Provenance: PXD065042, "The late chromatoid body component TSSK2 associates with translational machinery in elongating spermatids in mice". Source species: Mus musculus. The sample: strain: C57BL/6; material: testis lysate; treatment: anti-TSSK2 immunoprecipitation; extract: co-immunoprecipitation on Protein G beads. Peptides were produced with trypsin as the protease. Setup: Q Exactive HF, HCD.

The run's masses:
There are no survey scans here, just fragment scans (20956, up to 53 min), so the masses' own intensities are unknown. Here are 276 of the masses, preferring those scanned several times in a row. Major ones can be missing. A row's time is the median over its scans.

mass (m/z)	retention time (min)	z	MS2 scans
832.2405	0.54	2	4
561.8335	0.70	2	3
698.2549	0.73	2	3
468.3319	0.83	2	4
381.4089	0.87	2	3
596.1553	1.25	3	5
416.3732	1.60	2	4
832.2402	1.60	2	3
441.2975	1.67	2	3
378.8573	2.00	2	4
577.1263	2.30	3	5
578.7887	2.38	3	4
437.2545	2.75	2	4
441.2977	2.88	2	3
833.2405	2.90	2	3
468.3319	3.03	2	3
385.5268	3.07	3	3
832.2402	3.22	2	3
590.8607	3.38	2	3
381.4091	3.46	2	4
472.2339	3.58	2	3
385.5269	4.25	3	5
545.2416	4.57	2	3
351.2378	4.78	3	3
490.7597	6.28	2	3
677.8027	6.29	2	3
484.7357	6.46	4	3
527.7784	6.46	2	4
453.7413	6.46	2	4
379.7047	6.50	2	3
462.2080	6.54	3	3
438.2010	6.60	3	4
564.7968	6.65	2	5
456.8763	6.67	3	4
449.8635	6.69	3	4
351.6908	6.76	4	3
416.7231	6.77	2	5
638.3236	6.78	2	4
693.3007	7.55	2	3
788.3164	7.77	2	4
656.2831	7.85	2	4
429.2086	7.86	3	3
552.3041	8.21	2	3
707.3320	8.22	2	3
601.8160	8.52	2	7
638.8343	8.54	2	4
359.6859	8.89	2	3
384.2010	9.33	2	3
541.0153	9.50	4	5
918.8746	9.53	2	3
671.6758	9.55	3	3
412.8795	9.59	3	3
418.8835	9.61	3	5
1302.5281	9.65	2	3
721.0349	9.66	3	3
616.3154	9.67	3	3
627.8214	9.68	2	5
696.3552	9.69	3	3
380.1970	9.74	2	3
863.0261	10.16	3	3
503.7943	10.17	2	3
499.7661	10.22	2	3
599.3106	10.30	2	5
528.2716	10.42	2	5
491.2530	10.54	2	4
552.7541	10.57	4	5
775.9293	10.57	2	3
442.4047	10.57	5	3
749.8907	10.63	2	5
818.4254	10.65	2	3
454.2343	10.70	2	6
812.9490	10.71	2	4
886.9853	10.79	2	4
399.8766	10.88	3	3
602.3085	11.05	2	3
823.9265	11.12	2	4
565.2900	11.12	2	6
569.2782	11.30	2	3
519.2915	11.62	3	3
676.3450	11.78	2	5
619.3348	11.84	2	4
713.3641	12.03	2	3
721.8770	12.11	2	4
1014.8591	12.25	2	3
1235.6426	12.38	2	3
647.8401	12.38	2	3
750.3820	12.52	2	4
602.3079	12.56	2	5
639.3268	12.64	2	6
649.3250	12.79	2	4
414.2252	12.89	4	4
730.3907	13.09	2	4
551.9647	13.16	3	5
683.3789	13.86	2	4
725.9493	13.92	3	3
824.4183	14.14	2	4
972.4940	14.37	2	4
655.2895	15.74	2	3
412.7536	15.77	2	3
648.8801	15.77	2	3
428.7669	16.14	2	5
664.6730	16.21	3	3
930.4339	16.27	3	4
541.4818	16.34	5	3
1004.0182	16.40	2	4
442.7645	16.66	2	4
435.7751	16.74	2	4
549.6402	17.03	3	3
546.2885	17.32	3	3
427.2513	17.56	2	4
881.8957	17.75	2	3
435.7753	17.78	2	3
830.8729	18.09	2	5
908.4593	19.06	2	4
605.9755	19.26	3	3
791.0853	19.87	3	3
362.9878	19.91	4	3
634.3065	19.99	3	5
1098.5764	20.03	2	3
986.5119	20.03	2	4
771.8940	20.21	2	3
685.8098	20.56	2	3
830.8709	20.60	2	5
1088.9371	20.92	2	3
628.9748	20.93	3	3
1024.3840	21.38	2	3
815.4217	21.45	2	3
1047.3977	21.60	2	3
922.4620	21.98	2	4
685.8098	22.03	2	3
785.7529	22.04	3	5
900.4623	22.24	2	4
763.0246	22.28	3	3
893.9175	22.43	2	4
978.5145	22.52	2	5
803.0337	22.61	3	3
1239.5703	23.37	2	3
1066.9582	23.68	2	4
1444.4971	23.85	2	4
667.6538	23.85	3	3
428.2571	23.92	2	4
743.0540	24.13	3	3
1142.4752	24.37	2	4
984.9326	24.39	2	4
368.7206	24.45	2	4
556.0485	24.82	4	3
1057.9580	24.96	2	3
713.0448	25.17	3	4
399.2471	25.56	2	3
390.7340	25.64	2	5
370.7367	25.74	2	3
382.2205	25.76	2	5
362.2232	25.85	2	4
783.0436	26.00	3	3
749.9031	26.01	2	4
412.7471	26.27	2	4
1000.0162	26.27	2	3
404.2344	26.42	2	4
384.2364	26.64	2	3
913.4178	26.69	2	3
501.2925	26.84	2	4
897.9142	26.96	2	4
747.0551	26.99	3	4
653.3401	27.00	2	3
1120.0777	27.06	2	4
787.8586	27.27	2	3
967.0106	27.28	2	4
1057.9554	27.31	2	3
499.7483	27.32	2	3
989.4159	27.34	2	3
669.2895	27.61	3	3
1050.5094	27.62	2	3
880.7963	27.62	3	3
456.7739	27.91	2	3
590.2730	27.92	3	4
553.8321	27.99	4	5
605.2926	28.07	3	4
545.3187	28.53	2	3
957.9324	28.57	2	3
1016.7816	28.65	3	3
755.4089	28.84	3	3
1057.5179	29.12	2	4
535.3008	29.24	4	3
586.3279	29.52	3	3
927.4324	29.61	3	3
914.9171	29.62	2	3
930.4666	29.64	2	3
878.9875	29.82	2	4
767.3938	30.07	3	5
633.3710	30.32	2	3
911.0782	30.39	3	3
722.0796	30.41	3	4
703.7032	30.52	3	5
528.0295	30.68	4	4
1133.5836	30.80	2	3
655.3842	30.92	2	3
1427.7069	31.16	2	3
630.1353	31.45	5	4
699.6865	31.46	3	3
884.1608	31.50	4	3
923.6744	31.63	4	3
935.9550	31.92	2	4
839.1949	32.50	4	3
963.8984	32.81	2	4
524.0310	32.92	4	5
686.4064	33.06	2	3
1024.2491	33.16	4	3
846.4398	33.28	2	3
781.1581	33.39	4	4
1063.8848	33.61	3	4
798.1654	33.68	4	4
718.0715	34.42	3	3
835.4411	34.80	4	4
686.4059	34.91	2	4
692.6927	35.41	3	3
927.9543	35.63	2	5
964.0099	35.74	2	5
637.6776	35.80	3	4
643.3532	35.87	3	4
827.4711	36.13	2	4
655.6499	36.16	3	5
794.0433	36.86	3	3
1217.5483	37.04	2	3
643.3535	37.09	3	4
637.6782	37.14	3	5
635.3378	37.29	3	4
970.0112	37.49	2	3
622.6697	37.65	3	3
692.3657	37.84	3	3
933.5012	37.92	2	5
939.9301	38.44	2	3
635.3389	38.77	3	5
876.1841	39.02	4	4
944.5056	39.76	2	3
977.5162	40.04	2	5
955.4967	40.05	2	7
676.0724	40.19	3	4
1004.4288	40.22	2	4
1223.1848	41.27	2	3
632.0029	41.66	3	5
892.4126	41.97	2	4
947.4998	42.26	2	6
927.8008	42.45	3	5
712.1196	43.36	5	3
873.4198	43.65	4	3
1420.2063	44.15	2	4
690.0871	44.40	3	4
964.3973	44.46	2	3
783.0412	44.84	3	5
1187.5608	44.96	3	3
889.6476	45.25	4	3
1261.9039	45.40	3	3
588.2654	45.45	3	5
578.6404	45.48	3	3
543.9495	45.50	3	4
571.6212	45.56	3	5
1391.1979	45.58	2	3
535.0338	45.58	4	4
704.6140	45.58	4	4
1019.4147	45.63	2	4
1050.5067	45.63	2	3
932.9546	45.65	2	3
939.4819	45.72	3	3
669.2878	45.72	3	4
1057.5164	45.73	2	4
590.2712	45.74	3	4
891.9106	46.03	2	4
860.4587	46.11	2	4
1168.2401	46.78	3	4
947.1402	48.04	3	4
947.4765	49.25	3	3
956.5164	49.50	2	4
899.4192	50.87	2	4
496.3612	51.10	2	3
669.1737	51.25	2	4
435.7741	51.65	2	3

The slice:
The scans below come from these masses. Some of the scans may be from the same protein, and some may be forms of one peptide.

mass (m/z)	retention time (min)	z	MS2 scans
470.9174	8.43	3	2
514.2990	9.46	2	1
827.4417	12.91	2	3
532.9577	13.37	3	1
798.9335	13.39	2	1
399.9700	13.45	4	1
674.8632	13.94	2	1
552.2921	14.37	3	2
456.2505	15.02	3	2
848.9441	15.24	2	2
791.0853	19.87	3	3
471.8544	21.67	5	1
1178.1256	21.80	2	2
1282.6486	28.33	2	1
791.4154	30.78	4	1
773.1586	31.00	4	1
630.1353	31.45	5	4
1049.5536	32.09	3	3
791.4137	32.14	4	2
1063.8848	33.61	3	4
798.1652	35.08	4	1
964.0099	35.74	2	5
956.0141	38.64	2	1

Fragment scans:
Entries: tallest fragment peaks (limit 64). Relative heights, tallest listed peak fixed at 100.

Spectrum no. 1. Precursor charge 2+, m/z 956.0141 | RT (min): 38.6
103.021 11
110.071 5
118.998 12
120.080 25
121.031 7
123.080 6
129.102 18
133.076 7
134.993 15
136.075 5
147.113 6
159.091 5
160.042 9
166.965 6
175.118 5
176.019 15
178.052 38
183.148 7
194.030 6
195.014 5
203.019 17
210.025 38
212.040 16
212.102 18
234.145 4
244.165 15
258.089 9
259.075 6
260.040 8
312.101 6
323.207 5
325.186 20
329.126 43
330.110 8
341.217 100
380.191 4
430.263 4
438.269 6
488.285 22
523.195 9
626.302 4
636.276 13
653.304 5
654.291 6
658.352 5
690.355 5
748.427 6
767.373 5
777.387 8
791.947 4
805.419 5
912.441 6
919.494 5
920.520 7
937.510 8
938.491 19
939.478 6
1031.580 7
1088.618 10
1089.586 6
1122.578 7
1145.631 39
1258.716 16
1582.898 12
Possible sequences:
  C[+57.0215]PAPNLLGGPSVFIFPPK (confidence 0.99)
Fragment annotation:
- 147.113: y1 +K
- 244.165: y2 +P
- 341.217: y3 +P
- 488.285: y4 +F
- 748.427: y6 +FI
- 1031.580: y9 +PSV
- 1088.618: y10 +G
- 1145.631: y11 +G
- 1258.716: y12 +L
- 1582.898: y15 +PNL
- 791.947: y15++
- 258.089: b2 +C[+57.0215]P
- 329.126: b3 +A
- 653.304: b6 +PNL
- 129.102: y1-H2O
- 323.207: y3-H2O
- 523.195: b5-NH3
- 636.276: b6-NH3
- 212.102: internal-PN
- 325.186: internal-PNL
- 380.191: internal-PAPN
- 438.269: internal-PNLL
- 120.080: imm F

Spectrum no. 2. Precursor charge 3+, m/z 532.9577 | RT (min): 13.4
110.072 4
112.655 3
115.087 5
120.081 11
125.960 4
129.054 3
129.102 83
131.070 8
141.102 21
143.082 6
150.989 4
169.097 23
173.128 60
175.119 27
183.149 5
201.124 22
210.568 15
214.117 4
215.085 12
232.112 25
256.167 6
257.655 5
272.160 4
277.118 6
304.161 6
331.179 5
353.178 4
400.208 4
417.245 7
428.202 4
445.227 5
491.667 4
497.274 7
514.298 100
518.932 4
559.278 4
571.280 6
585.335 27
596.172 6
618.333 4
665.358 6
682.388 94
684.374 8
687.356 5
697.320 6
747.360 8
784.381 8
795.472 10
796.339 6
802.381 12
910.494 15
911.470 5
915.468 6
Possible sequences:
  CKVNNKDLPAPIER (confidence 0.99)
Fragment annotation:
- 175.119: y1 +R
- 304.161: y2 +E
- 417.245: y3 +I
- 514.298: y4 +P
- 257.655: y4++
- 585.335: y5 +A
- 682.388: y6 +P
- 795.472: y7 +L
- 910.494: y8 +D
- 232.112: b2 +CK
- 331.179: b3 +V
- 445.227: b4 +N
- 687.356: b6 +NK
- 802.381: b7 +D
- 915.468: b8 +L
- 497.274: y4-NH3
- 665.358: y6-NH3
- 215.085: b2-NH3
- 428.202: b4-NH3
- 784.381: b7-H2O
- 141.102: internal-PA-CO
- 169.097: internal-PA
- 214.117: internal-VN

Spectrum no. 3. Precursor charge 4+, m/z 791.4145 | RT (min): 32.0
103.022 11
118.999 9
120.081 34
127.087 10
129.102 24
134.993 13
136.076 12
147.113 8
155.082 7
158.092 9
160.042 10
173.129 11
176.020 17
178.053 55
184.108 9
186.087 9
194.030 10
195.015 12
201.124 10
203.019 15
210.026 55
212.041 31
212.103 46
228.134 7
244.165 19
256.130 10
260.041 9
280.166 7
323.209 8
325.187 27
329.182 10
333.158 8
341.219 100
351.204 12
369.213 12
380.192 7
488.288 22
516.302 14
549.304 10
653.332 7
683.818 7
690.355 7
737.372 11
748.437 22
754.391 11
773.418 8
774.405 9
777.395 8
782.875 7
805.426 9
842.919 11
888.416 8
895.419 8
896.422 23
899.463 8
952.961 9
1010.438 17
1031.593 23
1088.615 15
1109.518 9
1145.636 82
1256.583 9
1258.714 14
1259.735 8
Relative to scan 1, the neutral mass is about 1251.62 Da heavier. Shared peaks include scan 1's y2, y3, y4, y6, y9, y10, y11 and y12.
Possible sequences:
  GPTIKPC[+57.0215]PPC[+57.0215]KC[+57.0215]PAP[+15.9949]NLLGGPSVFIFPPK (confidence 0.55)
  GPTIKPC[+57.0215]P[+15.9949]PC[+57.0215]KC[+57.0215]PAPNLLGGPSVFIFPPK (confidence 0.05)
  GPTIKPC[+57.0215]PP[+15.9949]C[+57.0215]KC[+57.0215]PAPNLLGGPSVFIFPPK (confidence 0.05)
  GPTIKPC[+57.0215]PPC[+57.0215]KC[+57.0215]P[+15.9949]APNLLGGPSVFIFPPK (confidence 0.05)
  something else (confidence 0.30)
Fragment annotation, assuming the first:
- 147.113: y1 +K
- 244.165: y2 +P
- 341.219: y3 +P
- 488.288: y4 +F
- 748.437: y6 +FI
- 1031.593: y9 +PSV
- 516.302: y9++
- 1088.615: y10 +G
- 1145.636: y11 +G
- 1258.714: y12 +L
- 155.082: b2 +GP
- 256.130: b3 +T
- 369.213: b4 +I
- 754.391: b7 +KPC[+57.0215]
- 782.875: b14++
- 896.422: b16++ +P[+15.9949]N
- 952.961: b17++ +L
- 129.102: y1-H2O
- 323.209: y3-H2O
- 351.204: b4-H2O
- 737.372: b7-NH3
- 127.087: a2
- 228.134: a3
- 212.103: internal-GGP
- 325.187: internal-LGGP
- 120.081: imm F

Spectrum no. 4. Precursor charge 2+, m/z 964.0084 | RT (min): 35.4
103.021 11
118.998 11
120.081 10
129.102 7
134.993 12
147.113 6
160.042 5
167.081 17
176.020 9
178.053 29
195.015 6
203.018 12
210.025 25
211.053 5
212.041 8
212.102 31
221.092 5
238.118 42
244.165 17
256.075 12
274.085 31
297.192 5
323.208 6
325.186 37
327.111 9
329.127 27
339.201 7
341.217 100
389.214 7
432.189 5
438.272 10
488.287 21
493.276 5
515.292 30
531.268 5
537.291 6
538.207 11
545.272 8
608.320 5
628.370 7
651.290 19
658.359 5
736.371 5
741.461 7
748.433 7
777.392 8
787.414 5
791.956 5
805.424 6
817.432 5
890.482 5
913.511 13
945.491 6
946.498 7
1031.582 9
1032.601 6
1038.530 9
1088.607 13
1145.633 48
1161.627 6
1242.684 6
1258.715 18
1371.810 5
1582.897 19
Relative to scan 1, this peptide measures about 15.99 Da heavier. Shared peaks include scan 1's y4, y6, y9, y10, y11, y12, y15 and y15++. Shifted by that mass: scan 1's b2 to 274.085.
Possible sequences:
  C[+57.0215]P[+15.9949]APNLLGGPSVFIFPPK (confidence 0.75)
  something else (confidence 0.25)
Fragment annotation:
- 147.113: y1 +K
- 244.165: y2 +P
- 341.217: y3 +P
- 488.287: y4 +F
- 748.433: y6 +FI
- 1031.582: y9 +PSV
- 1088.607: y10 +G
- 1145.633: y11 +G
- 1258.715: y12 +L
- 1371.810: y13 +L
- 1582.897: y15 +PN
- 791.956: y15++
- 274.085: b2 +C[+57.0215]P[+15.9949]
- 129.102: y1-H2O
- 323.208: y3-H2O
- 256.075: b2-H2O
- 327.111: b3-H2O
- 538.207: b5-H2O
- 651.290: b6-H2O
- 212.102: internal-PN
- 325.186: internal-PNL
- 438.272: internal-PNLL
- 120.081: imm F

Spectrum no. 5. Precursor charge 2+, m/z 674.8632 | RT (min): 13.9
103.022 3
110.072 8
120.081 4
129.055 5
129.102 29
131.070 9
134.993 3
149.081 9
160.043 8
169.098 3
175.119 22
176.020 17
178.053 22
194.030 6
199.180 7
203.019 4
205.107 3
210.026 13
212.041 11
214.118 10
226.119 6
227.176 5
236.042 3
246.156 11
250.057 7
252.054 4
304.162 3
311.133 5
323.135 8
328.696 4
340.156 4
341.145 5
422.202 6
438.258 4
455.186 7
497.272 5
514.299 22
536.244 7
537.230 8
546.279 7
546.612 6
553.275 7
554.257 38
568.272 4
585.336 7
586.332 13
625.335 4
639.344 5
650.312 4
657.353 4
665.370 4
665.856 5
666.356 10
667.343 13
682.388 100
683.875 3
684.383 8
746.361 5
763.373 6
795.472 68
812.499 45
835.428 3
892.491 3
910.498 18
Compared with scan 2, this peptide measures about 248.14 Da lighter. Shared peaks include scan 2's y1, y2, y4, y5, y6, y7 and y8. Moved by the same mass: that scan's b8 to 667.343 (b6 here).
Possible sequences:
  VNN[-17.0265]KDLPAPIER (confidence 0.70)
  something else (confidence 0.30)
Fragment annotation:
- 175.119: y1 +R
- 304.162: y2 +E
- 514.299: y4 +PI
- 585.336: y5 +A
- 682.388: y6 +P
- 795.472: y7 +L
- 910.498: y8 +D
- 625.335: y11++ +NN[-17.0265]K
- 214.118: b2 +VN
- 311.133: b3 +N[-17.0265]
- 554.257: b5 +KD
- 667.343: b6 +L
- 835.428: b8 +PA
- 497.272: y4-NH3
- 892.491: y8-H2O
- 422.202: b4-NH3
- 536.244: b5-H2O
- 537.230: b5-NH3
- 650.312: b6-NH3
- 639.344: a6
- 665.856: prec-H2O++
- 666.356: prec-NH3++
- 169.098: internal-PA
- 226.119: internal-N[-17.0265]K
- 341.145: internal-N[-17.0265]KD
- 455.186: internal-NN[-17.0265]KD

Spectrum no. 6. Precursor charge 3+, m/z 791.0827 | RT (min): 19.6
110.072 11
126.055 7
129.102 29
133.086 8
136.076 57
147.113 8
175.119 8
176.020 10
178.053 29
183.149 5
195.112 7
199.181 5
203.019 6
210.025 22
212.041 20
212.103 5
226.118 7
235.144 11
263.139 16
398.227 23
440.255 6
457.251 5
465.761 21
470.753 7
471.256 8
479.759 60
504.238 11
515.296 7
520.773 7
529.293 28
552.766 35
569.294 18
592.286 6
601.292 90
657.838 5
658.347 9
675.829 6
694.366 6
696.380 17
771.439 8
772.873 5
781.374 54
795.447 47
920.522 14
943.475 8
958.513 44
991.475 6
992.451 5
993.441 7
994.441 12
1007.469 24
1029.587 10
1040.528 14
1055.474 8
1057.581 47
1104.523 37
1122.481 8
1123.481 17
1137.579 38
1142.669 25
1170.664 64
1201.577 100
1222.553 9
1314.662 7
Possible sequences:
  GSVRAPQVYVLPPPEEEM[+15.9949]TKK (confidence 0.90)
Fragment annotation:
- 147.113: y1 +K
- 781.374: y6
- 1007.469: y8 +PE
- 504.238: y8++
- 1104.523: y9 +P
- 552.766: y9++
- 1201.577: y10 +P
- 601.292: y10++
- 1314.662: y11 +L
- 657.838: y11++
- 696.380: b7
- 795.447: b8 +V
- 398.227: b8++
- 958.513: b9 +Y
- 479.759: b9++
- 1057.581: b10 +V
- 529.293: b10++
- 1170.664: b11 +L
- 129.102: y1-H2O
- 943.475: y8-CH4SO
- 1040.528: y9-CH4SO
- 1137.579: y10-CH4SO
- 569.294: y10-CH4SO++
- 592.286: y10-H2O++
- 226.118: b3-H2O
- 470.753: b9-H2O++
- 1029.587: a10
- 1142.669: a11
- 195.112: internal-PP
- 235.144: internal-VY-CO
- 263.139: internal-VY
- 136.076: imm Y
- 471.256: b9-H2O++ 13C

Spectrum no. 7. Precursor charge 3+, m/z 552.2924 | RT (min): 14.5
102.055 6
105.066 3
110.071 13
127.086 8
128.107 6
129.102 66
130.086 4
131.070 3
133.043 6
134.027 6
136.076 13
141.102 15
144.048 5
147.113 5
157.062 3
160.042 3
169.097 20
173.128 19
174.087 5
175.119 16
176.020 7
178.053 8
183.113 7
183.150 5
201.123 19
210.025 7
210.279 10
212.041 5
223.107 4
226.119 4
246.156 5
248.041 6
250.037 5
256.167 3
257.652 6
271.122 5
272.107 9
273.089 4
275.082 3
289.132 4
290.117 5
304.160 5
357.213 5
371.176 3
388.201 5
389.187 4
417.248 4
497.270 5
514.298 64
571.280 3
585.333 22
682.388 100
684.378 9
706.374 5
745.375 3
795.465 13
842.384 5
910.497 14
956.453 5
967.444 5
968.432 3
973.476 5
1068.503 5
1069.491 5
Possible sequences:
  C[+57.0215]KVNN[+0.9840]KDLPAPIER (confidence 0.45)
  C[+57.0215]KVN[+0.9840]NKDLPAPIER (confidence 0.45)
Fragment annotation, assuming the first:
- 175.119: y1 +R
- 304.160: y2 +E
- 417.248: y3 +I
- 514.298: y4 +P
- 257.652: y4++
- 585.333: y5 +A
- 682.388: y6 +P
- 795.465: y7 +L
- 910.497: y8 +D
- 289.132: b2 +C[+57.0215]K
- 388.201: b3 +V
- 973.476: b8
- 571.280: b10++ +PA
- 497.270: y4-NH3
- 271.122: b2-H2O
- 272.107: b2-NH3
- 371.176: b3-NH3
- 842.384: b7-H2O
- 956.453: b8-NH3
- 133.043: a1
- 141.102: internal-PA-CO
- 169.097: internal-PA
- 357.213: internal-KDL
- 102.055: imm E

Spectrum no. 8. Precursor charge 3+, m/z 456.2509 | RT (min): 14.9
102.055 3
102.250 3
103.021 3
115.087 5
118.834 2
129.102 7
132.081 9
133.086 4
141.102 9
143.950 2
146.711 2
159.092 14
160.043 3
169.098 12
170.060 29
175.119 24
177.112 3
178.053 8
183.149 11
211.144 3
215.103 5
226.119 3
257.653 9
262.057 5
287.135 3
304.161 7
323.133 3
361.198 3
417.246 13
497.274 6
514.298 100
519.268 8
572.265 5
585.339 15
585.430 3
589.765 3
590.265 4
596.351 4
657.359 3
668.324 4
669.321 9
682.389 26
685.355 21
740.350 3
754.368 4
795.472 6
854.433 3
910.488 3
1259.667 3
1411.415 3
Relative to scan 2, the neutral mass is about 230.12 Da lighter. The peaks in common include scan 2's y1, y2, y3, y4, y4++, y5, y6 and y7. Shifted by that mass: scan 2's b4 to 215.103 (b2 here), b7 to 572.265 (b5 here), b8 to 685.355 (b6 here).
Possible sequences:
  VN[+0.9840]NKDLPAPIER (confidence 0.95)
Fragment annotation:
- 175.119: y1 +R
- 304.161: y2 +E
- 417.246: y3 +I
- 514.298: y4 +P
- 257.653: y4++
- 585.339: y5 +A
- 682.389: y6 +P
- 795.472: y7 +L
- 215.103: b2 +VN[+0.9840]
- 572.265: b5 +NKD
- 685.355: b6 +L
- 287.135: y2-NH3
- 497.274: y4-NH3
- 668.324: b6-NH3
- 657.359: a6
- 141.102: internal-PA-CO
- 169.098: internal-PA
- 183.149: internal-LP-CO
- 211.144: internal-LP
- 102.055: imm E

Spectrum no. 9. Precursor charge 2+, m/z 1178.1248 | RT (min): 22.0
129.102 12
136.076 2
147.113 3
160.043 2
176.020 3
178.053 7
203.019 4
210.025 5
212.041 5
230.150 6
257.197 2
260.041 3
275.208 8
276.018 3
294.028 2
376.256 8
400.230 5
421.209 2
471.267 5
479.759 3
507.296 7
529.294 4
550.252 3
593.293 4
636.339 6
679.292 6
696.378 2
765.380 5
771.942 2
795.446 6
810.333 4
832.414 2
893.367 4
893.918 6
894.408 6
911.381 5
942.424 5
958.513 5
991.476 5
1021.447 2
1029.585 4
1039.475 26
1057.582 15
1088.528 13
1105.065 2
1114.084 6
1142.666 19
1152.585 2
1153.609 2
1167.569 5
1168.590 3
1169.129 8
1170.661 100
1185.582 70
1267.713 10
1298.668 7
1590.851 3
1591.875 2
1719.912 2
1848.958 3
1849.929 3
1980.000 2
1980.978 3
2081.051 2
Relative to scan 6, the neutral mass is about 15.99 Da lighter. Recurring here: scan 6's b7, b8, b9, b10, b10++, b11 and y1. Shifted by that mass, divided by the ion's charge: scan 6's y6 to 765.380, y8 to 991.476, y9 to 1088.528, y10 to 1185.582, y10++ to 593.293.
Possible sequences:
  GSVRAPQVYVLPPPEEEMTKK (confidence 0.99)
Fragment annotation:
- 147.113: y1 +K
- 275.208: y2 +K
- 376.256: y3 +T
- 507.296: y4 +M
- 636.339: y5 +E
- 765.380: y6 +E
- 991.476: y8 +PE
- 1088.528: y9 +P
- 1185.582: y10 +P
- 593.293: y10++
- 1298.668: y11 +L
- 400.230: b4
- 471.267: b5 +A
- 696.378: b7 +PQ
- 795.446: b8 +V
- 958.513: b9 +Y
- 1057.582: b10 +V
- 529.294: b10++
- 1170.661: b11 +L
- 1267.713: b12 +P
- 1590.851: b15 +PPE
- 1719.912: b16 +E
- 1848.958: b17 +E
- 1980.000: b18 +M
- 2081.051: b19 +T
- 1105.065: b20++ +K
- 129.102: y1-H2O
- 257.197: y2-H2O
- 1167.569: y10-H2O
- 1029.585: a10
- 1142.666: a11
- 230.150: internal-TK
- 421.209: internal-PPPE
- 550.252: internal-PPPEE
- 679.292: internal-PPPEEE
- 136.076: imm Y

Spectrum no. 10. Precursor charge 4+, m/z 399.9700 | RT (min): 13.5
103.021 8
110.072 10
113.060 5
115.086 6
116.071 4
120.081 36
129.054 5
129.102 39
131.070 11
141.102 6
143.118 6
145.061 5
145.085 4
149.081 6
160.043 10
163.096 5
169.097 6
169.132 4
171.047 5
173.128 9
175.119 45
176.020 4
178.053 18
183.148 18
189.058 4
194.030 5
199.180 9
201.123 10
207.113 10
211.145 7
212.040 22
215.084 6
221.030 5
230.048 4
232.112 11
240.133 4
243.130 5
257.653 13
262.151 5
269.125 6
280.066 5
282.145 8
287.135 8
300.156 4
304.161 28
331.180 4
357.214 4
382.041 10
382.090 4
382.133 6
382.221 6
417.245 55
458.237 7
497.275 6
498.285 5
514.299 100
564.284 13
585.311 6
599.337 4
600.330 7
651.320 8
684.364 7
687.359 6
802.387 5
The same neutral mass as scan 2, in a different charge state and at about the same time. Recurring here: scan 2's b3, b6, b7, y1, y2, y3, y4 and y4++.
Possible sequences:
  CKVNNKDLPAPIER (confidence 0.98)
Fragment annotation:
- 175.119: y1 +R
- 304.161: y2 +E
- 417.245: y3 +I
- 514.299: y4 +P
- 257.653: y4++
- 232.112: b2 +CK
- 331.180: b3 +V
- 687.359: b6 +NNK
- 802.387: b7 +D
- 458.237: b8++ +L
- 287.135: y2-NH3
- 497.275: y4-NH3
- 215.084: b2-NH3
- 141.102: internal-PA-CO
- 169.097: internal-PA
- 183.148: internal-LP-CO
- 211.145: internal-LP
- 357.214: internal-KDL

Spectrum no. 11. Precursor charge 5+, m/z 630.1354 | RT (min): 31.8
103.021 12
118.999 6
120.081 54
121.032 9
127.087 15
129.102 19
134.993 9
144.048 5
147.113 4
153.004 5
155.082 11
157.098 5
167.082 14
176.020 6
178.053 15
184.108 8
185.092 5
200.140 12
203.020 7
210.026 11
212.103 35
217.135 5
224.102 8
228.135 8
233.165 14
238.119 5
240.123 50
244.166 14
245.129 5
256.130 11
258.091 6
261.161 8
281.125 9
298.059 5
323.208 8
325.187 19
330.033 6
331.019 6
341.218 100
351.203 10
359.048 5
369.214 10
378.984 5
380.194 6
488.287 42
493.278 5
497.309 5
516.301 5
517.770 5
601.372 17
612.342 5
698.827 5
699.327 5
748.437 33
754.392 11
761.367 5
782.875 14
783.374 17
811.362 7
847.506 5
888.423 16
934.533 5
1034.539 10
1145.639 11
Relative to scan 1, this peptide measures about 1235.63 Da heavier. The peaks in common include that scan's y1, y2, y3, y4, y6 and y11.
Possible sequences:
  GPTIKPC[+57.0215]PPC[+57.0215]KC[+57.0215]PAPNLLGGPSVFIFPPK (confidence 0.99)
Fragment annotation:
- 147.113: y1 +K
- 244.166: y2 +P
- 341.218: y3 +P
- 488.287: y4 +F
- 601.372: y5 +I
- 748.437: y6 +F
- 847.506: y7 +V
- 934.533: y8 +S
- 516.301: y9++ +P
- 1145.639: y11 +GG
- 155.082: b2 +GP
- 256.130: b3 +T
- 369.214: b4 +I
- 497.309: b5 +K
- 754.392: b7 +PC[+57.0215]
- 698.827: b12++
- 782.875: b14++ +PA
- 888.423: b16++ +PN
- 129.102: y1-H2O
- 323.208: y3-H2O
- 238.119: b3-H2O
- 351.203: b4-H2O
- 127.087: a2
- 228.135: a3
- 157.098: internal-PS-CO
- 167.082: internal-PS-H2O
- 184.108: internal-PN-CO
- 185.092: internal-PS
- 212.103: internal-PN
- 217.135: internal-FP-CO
- 233.165: internal-FI-CO
- 245.129: internal-FP
- 258.091: internal-PC[+57.0215]
- 261.161: internal-FI
- 325.187: internal-PNL
- 380.194: internal-PAPN
- 493.278: internal-PAPNL
- 120.081: imm F
- 699.327: b12++ 13C
- 783.374: b14++ 13C

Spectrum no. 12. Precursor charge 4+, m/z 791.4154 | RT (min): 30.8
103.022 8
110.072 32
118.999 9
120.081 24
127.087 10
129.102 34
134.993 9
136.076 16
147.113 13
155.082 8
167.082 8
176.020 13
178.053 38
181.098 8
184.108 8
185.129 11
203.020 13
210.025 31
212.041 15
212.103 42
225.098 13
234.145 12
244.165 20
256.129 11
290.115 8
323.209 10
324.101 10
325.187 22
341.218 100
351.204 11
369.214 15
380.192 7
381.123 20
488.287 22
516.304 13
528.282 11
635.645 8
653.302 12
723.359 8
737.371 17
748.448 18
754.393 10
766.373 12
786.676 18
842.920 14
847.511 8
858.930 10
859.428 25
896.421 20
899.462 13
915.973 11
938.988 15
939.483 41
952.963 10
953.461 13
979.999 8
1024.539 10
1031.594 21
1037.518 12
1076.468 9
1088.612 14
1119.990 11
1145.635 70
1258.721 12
Possible sequences:
  GPTIKPC[+57.0215]P[+15.9949]PC[+57.0215]KC[+57.0215]PAPNLLGGPSVFIFPPK (confidence 0.20)
  GPTIKPC[+57.0215]PP[+15.9949]C[+57.0215]KC[+57.0215]PAPNLLGGPSVFIFPPK (confidence 0.20)
  GPTIKPC[+57.0215]PPC[+57.0215]KC[+57.0215]P[+15.9949]APNLLGGPSVFIFPPK (confidence 0.20)
  GPTIKPC[+57.0215]PPC[+57.0215]KC[+57.0215]PAP[+15.9949]NLLGGPSVFIFPPK (confidence 0.20)
  something else (confidence 0.20)
Fragment annotation, assuming the first:
- 147.113: y1 +K
- 244.165: y2 +P
- 341.218: y3 +P
- 488.287: y4 +F
- 847.511: y7 +VFI
- 1031.594: y9 +PS
- 516.304: y9++
- 1088.612: y10 +G
- 1145.635: y11 +G
- 1258.721: y12 +L
- 155.082: b2 +GP
- 256.129: b3 +T
- 369.214: b4 +I
- 754.393: b7 +KPC[+57.0215]
- 896.421: b16++
- 952.963: b17++ +L
- 635.645: b17+++
- 129.102: y1-H2O
- 323.209: y3-H2O
- 351.204: b4-H2O
- 737.371: b7-NH3
- 127.087: a2
- 184.108: internal-PN-CO
- 212.103: internal-PN
- 325.187: internal-PNL
- 380.192: internal-PAPN
- 120.081: imm F
- 953.461: b17++ 13C

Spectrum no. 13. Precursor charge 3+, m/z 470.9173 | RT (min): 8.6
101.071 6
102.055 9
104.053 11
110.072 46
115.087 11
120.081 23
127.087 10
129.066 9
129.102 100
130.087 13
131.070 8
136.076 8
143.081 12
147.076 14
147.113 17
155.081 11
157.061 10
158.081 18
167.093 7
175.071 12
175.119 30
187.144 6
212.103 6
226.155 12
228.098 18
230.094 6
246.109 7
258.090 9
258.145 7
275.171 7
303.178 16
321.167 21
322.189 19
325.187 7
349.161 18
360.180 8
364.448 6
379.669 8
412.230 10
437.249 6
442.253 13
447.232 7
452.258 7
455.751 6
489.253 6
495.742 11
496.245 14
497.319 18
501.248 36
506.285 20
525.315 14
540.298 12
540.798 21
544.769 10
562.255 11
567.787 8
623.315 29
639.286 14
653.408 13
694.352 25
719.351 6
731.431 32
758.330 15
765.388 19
Possible sequences:
  RGPTIKPC[+57.0215]PPC[+57.0215]K (confidence 0.85)
  something else (confidence 0.15)
Fragment annotation:
- 147.113: y1 +K
- 501.248: y4 +PPC[+57.0215]
- 758.330: y6 +PC[+57.0215]
- 379.669: y6++
- 412.230: b4
- 525.315: b5 +I
- 653.408: b6 +K
- 455.751: b8++ +PC[+57.0215]
- 129.102: y1-H2O
- 130.087: y1-NH3
- 447.232: b8-NH3++
- 497.319: a5

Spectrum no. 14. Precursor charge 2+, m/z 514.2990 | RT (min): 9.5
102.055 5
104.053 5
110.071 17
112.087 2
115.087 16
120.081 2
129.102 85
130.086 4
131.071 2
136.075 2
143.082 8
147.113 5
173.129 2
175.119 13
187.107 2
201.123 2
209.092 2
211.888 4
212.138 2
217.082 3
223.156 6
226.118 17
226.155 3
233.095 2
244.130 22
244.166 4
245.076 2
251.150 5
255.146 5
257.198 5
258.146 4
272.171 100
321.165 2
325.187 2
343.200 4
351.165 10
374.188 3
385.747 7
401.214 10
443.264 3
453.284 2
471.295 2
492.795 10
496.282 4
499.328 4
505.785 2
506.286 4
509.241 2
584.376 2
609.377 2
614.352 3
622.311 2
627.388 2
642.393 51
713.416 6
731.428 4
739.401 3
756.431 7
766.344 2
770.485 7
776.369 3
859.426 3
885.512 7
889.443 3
Possible sequences:
  [+43.0058]-VDKKIEPR (confidence 0.90)
Fragment annotation:
- 175.119: y1 +R
- 272.171: y2 +P
- 401.214: y3 +E
- 642.393: y5 +KI
- 770.485: y6 +K
- 385.747: y6++
- 885.512: y7 +D
- 443.264: y7++
- 143.082: b1 +[+43.0058]-V
- 627.388: b5
- 756.431: b6 +E
- 255.146: y2-NH3
- 496.282: b4-H2O
- 609.377: b5-H2O
- 739.401: b6-NH3
- 115.087: a1
- 505.785: prec-NH3++
- 244.130: internal-DK
- 257.198: internal-KK
- 102.055: imm E
- 112.087: imm R-NH3

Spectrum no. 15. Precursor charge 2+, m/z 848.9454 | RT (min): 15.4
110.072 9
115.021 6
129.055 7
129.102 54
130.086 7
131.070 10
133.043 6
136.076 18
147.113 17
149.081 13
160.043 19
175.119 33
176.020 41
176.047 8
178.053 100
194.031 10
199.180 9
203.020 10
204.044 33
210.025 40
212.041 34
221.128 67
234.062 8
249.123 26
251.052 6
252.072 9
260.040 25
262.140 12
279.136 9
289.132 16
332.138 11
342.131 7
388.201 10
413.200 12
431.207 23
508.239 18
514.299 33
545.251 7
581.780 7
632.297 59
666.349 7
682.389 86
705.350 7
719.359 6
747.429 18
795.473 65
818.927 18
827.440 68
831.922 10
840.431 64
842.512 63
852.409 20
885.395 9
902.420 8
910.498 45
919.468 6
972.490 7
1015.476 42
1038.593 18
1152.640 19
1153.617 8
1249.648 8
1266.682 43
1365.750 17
Relative to scan 2, this peptide measures about 100.02 Da heavier. The peaks in common include scan 2's y1, y4, y6, y7 and y8. Shifted by that mass: scan 2's b2 to 332.138, b3 to 431.207, b4 to 545.251, b7 to 902.420.
Possible sequences:
  [+43.0058]-C[+57.0215]KVNNKDLPAPIER (confidence 0.90)
Fragment annotation:
- 175.119: y1 +R
- 514.299: y4 +PIE
- 682.389: y6 +PA
- 795.473: y7 +L
- 910.498: y8 +D
- 1038.593: y9 +K
- 1152.640: y10 +N
- 1266.682: y11 +N
- 1365.750: y12 +V
- 747.429: y13++ +K
- 204.044: b1 +[+43.0058]-C[+57.0215]
- 332.138: b2 +K
- 431.207: b3 +V
- 545.251: b4 +N
- 902.420: b7 +NKD
- 1249.648: y11-NH3
- 413.200: b3-H2O
- 885.395: b7-NH3
- 176.047: a1
- 840.431: prec-NH3++
- 133.043: imm C(cam)

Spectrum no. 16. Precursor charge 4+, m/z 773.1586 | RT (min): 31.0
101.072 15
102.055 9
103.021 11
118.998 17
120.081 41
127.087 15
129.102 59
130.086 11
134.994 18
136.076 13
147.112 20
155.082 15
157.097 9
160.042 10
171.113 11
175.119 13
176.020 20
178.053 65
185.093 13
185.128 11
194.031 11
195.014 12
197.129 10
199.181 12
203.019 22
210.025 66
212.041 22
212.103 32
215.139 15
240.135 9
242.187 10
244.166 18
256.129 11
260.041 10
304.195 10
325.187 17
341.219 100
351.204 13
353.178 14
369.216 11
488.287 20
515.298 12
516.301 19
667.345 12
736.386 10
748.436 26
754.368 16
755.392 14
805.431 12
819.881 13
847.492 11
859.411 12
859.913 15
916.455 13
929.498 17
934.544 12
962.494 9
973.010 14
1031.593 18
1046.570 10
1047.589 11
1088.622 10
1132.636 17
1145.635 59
Relative to scan 11, this peptide measures about 57.04 Da lighter. Recurring here: scan 11's y1, y2, y3, y4, y6, y8, y9++ and y11. Moved by the same mass, divided by the ion's charge: that scan's b14++ to 754.368 (b13++ here), b16++ to 859.913 (b15++ here).
Possible sequences:
  PTIKPC[+57.0215]PPC[+57.0215]KC[+57.0215]PAPNLLGGPSVFIFPPK (confidence 0.90)
Fragment annotation:
- 147.112: y1 +K
- 244.166: y2 +P
- 341.219: y3 +P
- 171.113: y3++
- 488.287: y4 +F
- 748.436: y6 +FI
- 934.544: y8 +SV
- 1031.593: y9 +P
- 516.301: y9++
- 1088.622: y10 +G
- 1145.635: y11 +G
- 754.368: b13++
- 859.913: b15++ +PN
- 916.455: b16++ +L
- 973.010: b17++ +L
- 129.102: y1-H2O
- 130.086: y1-NH3
- 212.103: internal-GGP
- 325.187: internal-PNL
- 120.081: imm F

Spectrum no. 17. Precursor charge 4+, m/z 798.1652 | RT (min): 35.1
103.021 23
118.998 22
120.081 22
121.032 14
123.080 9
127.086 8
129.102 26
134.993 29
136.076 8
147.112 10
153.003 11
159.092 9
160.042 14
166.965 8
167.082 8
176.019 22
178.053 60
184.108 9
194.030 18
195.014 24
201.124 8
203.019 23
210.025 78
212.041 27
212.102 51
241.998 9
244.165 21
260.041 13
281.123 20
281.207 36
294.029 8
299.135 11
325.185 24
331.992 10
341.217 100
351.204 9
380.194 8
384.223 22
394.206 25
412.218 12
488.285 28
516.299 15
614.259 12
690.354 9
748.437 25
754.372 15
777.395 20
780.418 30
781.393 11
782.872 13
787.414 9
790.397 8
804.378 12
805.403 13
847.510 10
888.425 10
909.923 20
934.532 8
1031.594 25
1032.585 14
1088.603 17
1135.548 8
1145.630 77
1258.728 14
Possible sequences: unidentified

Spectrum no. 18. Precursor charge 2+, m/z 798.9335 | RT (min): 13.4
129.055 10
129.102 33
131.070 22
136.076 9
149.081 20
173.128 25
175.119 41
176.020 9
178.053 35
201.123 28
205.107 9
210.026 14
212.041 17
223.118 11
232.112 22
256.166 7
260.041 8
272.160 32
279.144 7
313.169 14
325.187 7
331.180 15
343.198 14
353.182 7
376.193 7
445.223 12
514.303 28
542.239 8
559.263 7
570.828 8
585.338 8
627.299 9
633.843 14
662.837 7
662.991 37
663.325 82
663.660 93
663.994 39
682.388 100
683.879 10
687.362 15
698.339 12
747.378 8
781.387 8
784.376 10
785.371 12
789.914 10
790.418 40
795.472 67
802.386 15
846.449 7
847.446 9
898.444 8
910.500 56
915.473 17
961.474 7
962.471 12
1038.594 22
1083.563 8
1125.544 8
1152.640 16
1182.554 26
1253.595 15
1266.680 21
Same neutral mass as scan 2, in a different charge state and at about the same time. The peaks in common include scan 2's b7, b8, y1, y4, y5, y6, y7 and y8.
Possible sequences:
  CKVNNKDLPAPIER (confidence 0.99)
Fragment annotation:
- 175.119: y1 +R
- 514.303: y4 +PIE
- 585.338: y5 +A
- 682.388: y6 +P
- 795.472: y7 +L
- 910.500: y8 +D
- 1038.594: y9 +K
- 1152.640: y10 +N
- 1266.680: y11 +N
- 633.843: y11++
- 232.112: b2 +CK
- 331.180: b3 +V
- 445.223: b4 +N
- 559.263: b5 +N
- 687.362: b6 +K
- 802.386: b7 +D
- 915.473: b8 +L
- 1083.563: b10 +PA
- 313.169: b3-H2O
- 542.239: b5-NH3
- 784.376: b7-H2O
- 898.444: b8-NH3
- 790.418: prec-NH3++

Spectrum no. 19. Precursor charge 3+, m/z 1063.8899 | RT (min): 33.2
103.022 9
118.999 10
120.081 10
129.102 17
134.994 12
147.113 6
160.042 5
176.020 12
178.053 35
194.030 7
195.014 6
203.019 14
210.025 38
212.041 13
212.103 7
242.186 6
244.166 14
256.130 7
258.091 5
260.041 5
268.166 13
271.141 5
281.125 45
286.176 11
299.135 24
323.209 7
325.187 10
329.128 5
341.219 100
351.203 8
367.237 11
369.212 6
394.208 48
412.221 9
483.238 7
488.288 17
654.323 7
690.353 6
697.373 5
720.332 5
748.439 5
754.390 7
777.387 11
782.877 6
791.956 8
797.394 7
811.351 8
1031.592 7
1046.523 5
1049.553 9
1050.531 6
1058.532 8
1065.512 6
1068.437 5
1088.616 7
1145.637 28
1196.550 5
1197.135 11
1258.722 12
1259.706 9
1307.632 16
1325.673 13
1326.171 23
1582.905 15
Relative to scan 11, the neutral mass is about 43.01 Da heavier. Recurring here: scan 11's y1, y2, y3, y4, y6 and y11. Moved by the same mass, divided by the ion's charge: that scan's b3 to 299.135, b4 to 412.221, b7 to 797.394, b12++ to 720.332.
Possible sequences:
  [+43.0058]-GPTIKPC[+57.0215]PPC[+57.0215]KC[+57.0215]PAPNLLGGPSVFIFPPK (confidence 0.85)
  something else (confidence 0.15)
Fragment annotation:
- 147.113: y1 +K
- 244.166: y2 +P
- 341.219: y3 +P
- 488.288: y4 +F
- 748.439: y6 +FI
- 1031.592: y9 +PSV
- 1088.616: y10 +G
- 1145.637: y11 +G
- 1258.722: y12 +L
- 1582.905: y15 +PNL
- 791.956: y15++
- 1197.135: y22++
- 1325.673: y24++ +PC[+57.0215]
- 299.135: b3 +[+43.0058]-GPT
- 412.221: b4 +I
- 797.394: b7 +KPC[+57.0215]
- 720.332: b12++
- 129.102: y1-H2O
- 323.209: y3-H2O
- 281.125: b3-H2O
- 394.208: b4-H2O
- 271.141: a3
- 212.103: internal-PN
- 242.186: internal-IK
- 258.091: internal-PC[+57.0215]
- 325.187: internal-PNL
- 329.128: internal-C[+57.0215]PA
- 483.238: internal-KPC[+57.0215]P
- 697.373: internal-PTIKPC[+57.0215]
- 120.081: imm F
- 1326.171: y24++ 13C

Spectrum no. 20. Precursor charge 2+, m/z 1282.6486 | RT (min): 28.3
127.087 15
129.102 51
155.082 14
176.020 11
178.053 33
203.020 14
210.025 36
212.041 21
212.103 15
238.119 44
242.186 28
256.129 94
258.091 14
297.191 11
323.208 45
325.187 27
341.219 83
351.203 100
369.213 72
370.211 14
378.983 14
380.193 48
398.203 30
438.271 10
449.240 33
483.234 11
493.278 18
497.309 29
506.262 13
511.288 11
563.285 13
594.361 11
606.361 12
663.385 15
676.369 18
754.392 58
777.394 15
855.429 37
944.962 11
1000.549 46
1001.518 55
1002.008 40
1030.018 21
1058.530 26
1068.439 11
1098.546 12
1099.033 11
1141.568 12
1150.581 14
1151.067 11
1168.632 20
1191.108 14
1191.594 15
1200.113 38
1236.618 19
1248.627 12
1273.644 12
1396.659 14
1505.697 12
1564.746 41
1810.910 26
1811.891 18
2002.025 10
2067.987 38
Against scan 11, the neutral mass is about 582.36 Da lighter. Shared peaks include that scan's b2, b3, b4, b5 and b7. Moved by the same mass: that scan's y11 to 563.285 (y6 here).
Possible sequences:
  GPTIKPC[+57.0215]PPC[+57.0215]KC[+57.0215]PAPNLLGGPSVF (confidence 0.99)
Fragment annotation:
- 449.240: y4
- 506.262: y5 +G
- 563.285: y6 +G
- 676.369: y7 +L
- 1000.549: y10 +PNL
- 1168.632: y12 +PA
- 1810.910: y17
- 2067.987: y19 +PC[+57.0215]
- 1098.546: y20++ +K
- 155.082: b2 +GP
- 256.129: b3 +T
- 369.213: b4 +I
- 497.309: b5 +K
- 594.361: b6 +P
- 754.392: b7 +C[+57.0215]
- 1236.618: b11
- 1396.659: b12 +C[+57.0215]
- 1564.746: b14 +PA
- 944.962: b17++ +PNL
- 2002.025: b18 +L
- 1001.518: b18++
- 1030.018: b19++ +G
- 1058.530: b20++ +G
- 1150.581: b22++ +PS
- 1200.113: b23++ +V
- 238.119: b3-H2O
- 351.203: b4-H2O
- 1141.568: b22-H2O++
- 1191.108: b23-H2O++
- 1191.594: b23-NH3++
- 127.087: a2
- 341.219: a4
- 1273.644: prec-H2O++
- 212.103: internal-PN
- 242.186: internal-IK
- 258.091: internal-PC[+57.0215]
- 325.187: internal-PNL
- 380.193: internal-PAPN
- 438.271: internal-PNLL
- 493.278: internal-PAPNL
- 606.361: internal-PAPNLL

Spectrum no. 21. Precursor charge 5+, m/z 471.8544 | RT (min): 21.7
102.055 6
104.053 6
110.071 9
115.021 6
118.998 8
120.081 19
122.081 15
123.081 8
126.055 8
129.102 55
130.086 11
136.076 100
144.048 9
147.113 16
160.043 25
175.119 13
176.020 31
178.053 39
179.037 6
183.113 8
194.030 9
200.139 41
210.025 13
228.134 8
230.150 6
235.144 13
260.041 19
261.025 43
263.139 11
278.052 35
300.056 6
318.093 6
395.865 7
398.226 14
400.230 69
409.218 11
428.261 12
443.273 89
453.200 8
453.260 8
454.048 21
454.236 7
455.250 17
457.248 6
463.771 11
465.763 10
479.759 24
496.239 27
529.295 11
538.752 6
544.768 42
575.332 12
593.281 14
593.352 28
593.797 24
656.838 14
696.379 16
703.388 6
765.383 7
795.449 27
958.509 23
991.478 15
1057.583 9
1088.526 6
The same neutral mass as scan 9, in a different charge state and at about the same time. The peaks in common include that scan's b8, b9, b10, b10++, y1, y6, y8 and y9.
Possible sequences:
  GSVRAPQVYVLPPPEEEMTKK (confidence 0.99)
Fragment annotation:
- 147.113: y1 +K
- 765.383: y6
- 991.478: y8 +PE
- 496.239: y8++
- 1088.526: y9 +P
- 544.768: y9++
- 395.865: y10+++ +P
- 400.230: b4
- 696.379: b7 +APQ
- 795.449: b8 +V
- 398.226: b8++
- 958.509: b9 +Y
- 479.759: b9++
- 1057.583: b10 +V
- 529.295: b10++
- 129.102: y1-H2O
- 130.086: y1-NH3
- 453.260: b5-H2O
- 454.236: b5-NH3
- 453.200: internal-PPEE
- 102.055: imm E
- 104.053: imm M
- 136.076: imm Y

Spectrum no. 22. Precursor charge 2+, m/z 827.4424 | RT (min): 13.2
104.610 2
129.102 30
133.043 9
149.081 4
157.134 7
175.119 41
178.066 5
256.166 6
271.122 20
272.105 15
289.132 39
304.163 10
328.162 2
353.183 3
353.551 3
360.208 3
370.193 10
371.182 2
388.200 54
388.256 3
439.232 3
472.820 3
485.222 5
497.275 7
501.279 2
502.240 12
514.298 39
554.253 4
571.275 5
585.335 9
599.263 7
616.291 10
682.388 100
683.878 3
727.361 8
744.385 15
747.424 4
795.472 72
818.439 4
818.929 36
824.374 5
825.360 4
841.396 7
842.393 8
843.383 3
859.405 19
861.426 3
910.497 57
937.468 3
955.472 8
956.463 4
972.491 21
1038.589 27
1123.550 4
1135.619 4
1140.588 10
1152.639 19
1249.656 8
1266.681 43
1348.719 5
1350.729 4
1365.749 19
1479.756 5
Relative to scan 18, this peptide measures about 57.02 Da heavier. Recurring here: that scan's y4, y5, y6, y7, y8, y9, y10 and y11. Shifted by that mass: scan 18's b2 to 289.132, b3 to 388.200, b4 to 502.240, b5 to 616.291, b6 to 744.385.
Possible sequences:
  C[+57.0215]KVNNKDLPAPIER (confidence 0.99)
Fragment annotation:
- 175.119: y1 +R
- 304.163: y2 +E
- 514.298: y4 +PI
- 585.335: y5 +A
- 682.388: y6 +P
- 795.472: y7 +L
- 910.497: y8 +D
- 1038.589: y9 +K
- 1152.639: y10 +N
- 1266.681: y11 +N
- 1365.749: y12 +V
- 747.424: y13++ +K
- 289.132: b2 +C[+57.0215]K
- 388.200: b3 +V
- 502.240: b4 +N
- 616.291: b5 +N
- 744.385: b6 +K
- 859.405: b7 +D
- 972.491: b8 +L
- 1140.588: b10 +PA
- 1350.729: b12 +PI
- 1479.756: b13 +E
- 497.275: y4-NH3
- 1135.619: y10-NH3
- 1249.656: y11-NH3
- 1348.719: y12-NH3
- 271.122: b2-H2O
- 272.105: b2-NH3
- 370.193: b3-H2O
- 485.222: b4-NH3
- 599.263: b5-NH3
- 727.361: b6-NH3
- 841.396: b7-H2O
- 955.472: b8-NH3
- 1123.550: b10-NH3
- 133.043: a1
- 360.208: a3
- 818.439: prec-H2O++
- 818.929: prec-NH3++
- 328.162: internal-VNN

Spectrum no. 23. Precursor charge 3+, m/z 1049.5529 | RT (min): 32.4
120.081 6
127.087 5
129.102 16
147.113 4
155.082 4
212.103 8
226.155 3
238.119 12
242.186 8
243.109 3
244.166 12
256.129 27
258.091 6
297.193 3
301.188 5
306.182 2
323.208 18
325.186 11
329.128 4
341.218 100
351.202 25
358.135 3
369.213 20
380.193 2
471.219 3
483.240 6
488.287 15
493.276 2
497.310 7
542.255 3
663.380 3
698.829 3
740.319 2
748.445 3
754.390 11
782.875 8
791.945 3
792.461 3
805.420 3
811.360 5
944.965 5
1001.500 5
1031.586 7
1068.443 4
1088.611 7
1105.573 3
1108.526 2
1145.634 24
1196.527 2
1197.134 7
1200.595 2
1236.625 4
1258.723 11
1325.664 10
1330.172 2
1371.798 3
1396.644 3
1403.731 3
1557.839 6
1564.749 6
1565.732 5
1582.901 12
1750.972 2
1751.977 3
The same neutral mass as scan 11, in a different charge state. Shared peaks include scan 11's b12++, b14++, y1, y2, y3, y4, y6 and y11.
Possible sequences:
  GPTIKPC[+57.0215]PPC[+57.0215]KC[+57.0215]PAPNLLGGPSVFIFPPK (confidence 0.99)
Fragment annotation:
- 147.113: y1 +K
- 244.166: y2 +P
- 341.218: y3 +P
- 488.287: y4 +F
- 301.188: y5++ +I
- 748.445: y6 +F
- 1031.586: y9 +PSV
- 1088.611: y10 +G
- 1145.634: y11 +G
- 1258.723: y12 +L
- 1371.798: y13 +L
- 1582.901: y15 +PN
- 791.945: y15++
- 1750.972: y17 +PA
- 1197.134: y22++
- 1325.664: y24++ +PC[+57.0215]
- 155.082: b2 +GP
- 256.129: b3 +T
- 369.213: b4 +I
- 497.310: b5 +K
- 754.390: b7 +PC[+57.0215]
- 1108.526: b10 +PPC[+57.0215]
- 1236.625: b11 +K
- 1396.644: b12 +C[+57.0215]
- 698.829: b12++
- 1564.749: b14 +PA
- 782.875: b14++
- 944.965: b17++ +PNL
- 1001.500: b18++ +L
- 1330.172: b25++
- 1403.731: b26++ +F
- 129.102: y1-H2O
- 226.155: y2-H2O
- 323.208: y3-H2O
- 238.119: b3-H2O
- 351.202: b4-H2O
- 127.087: a2
- 212.103: internal-PN
- 242.186: internal-IK
- 258.091: internal-PC[+57.0215]
- 325.186: internal-PNL
- 329.128: internal-C[+57.0215]PA
- 380.193: internal-PAPN
- 483.240: internal-KPC[+57.0215]P
- 493.276: internal-PAPNL
- 740.319: internal-PC[+57.0215]PPC[+57.0215]K
- 120.081: imm F
- 1751.977: y17 13C

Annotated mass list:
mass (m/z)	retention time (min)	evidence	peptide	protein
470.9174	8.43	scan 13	RGPTIKPC[+57.0215]PPC[+57.0215]K	Ighg2a (or a close relative)
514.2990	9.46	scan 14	[+43.0058]-VDKKIEPR	Ighg2a (or a close relative)
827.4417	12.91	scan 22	C[+57.0215]KVNNKDLPAPIER	Ighg2a (or a close relative)
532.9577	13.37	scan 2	CKVNNKDLPAPIER	Ighg2a (or a close relative)
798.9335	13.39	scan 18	CKVNNKDLPAPIER	Ighg2a (or a close relative)
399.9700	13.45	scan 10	CKVNNKDLPAPIER	Ighg2a (or a close relative)
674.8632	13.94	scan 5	VNN[-17.0265]KDLPAPIER (uncertain)	Ighg2a (or a close relative), if the peptide is right
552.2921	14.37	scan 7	C[+57.0215]KVNN[+0.9840]KDLPAPIER (site uncertain)	Ighg2a (or a close relative)
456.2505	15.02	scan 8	VN[+0.9840]NKDLPAPIER	Ighg2a (or a close relative)
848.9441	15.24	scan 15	[+43.0058]-C[+57.0215]KVNNKDLPAPIER	Ighg2a (or a close relative)
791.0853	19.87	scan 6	GSVRAPQVYVLPPPEEEM[+15.9949]TKK	Ighg2a (or a close relative)
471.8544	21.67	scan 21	GSVRAPQVYVLPPPEEEMTKK	Ighg2a (or a close relative)
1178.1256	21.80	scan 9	GSVRAPQVYVLPPPEEEMTKK	Ighg2a (or a close relative)
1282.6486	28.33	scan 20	GPTIKPC[+57.0215]PPC[+57.0215]KC[+57.0215]PAPNLLGGPSVF	Ighg2a (or a close relative)
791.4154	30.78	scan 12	GPTIKPC[+57.0215]P[+15.9949]PC[+57.0215]KC[+57.0215]PAPNLLGGPSVFIFPPK (only a guess)	Ighg2a (or a close relative), if the peptide is right
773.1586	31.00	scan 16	PTIKPC[+57.0215]PPC[+57.0215]KC[+57.0215]PAPNLLGGPSVFIFPPK	Ighg2a (or a close relative)
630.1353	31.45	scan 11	GPTIKPC[+57.0215]PPC[+57.0215]KC[+57.0215]PAPNLLGGPSVFIFPPK	Ighg2a (or a close relative)
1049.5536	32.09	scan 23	GPTIKPC[+57.0215]PPC[+57.0215]KC[+57.0215]PAPNLLGGPSVFIFPPK	Ighg2a (or a close relative)
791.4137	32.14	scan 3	GPTIKPC[+57.0215]PPC[+57.0215]KC[+57.0215]PAP[+15.9949]NLLGGPSVFIFPPK (uncertain)	Ighg2a (or a close relative), if the peptide is right
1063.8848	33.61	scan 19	[+43.0058]-GPTIKPC[+57.0215]PPC[+57.0215]KC[+57.0215]PAPNLLGGPSVFIFPPK	Ighg2a (or a close relative)
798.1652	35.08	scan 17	no label	-
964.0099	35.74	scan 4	C[+57.0215]P[+15.9949]APNLLGGPSVFIFPPK (uncertain)	Ighg2a (or a close relative), if the peptide is right
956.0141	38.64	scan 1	C[+57.0215]PAPNLLGGPSVFIFPPK	Ighg2a (or a close relative)

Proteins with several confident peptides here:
- Scans 1, 2, 6, 7, 8, 9, 10, 11, 13, 14, 15, 16, 18, 19, 20, 21, 22 and 23: 9 peptides of Immunoglobulin heavy constant gamma 2A (Ighg2a, P01865). These scans cover residues 92-128, 203-216 and 223-243 of its 398 residues. Each could also come from a close relative. Scans 3, 4, 5 and 12 may belong here too.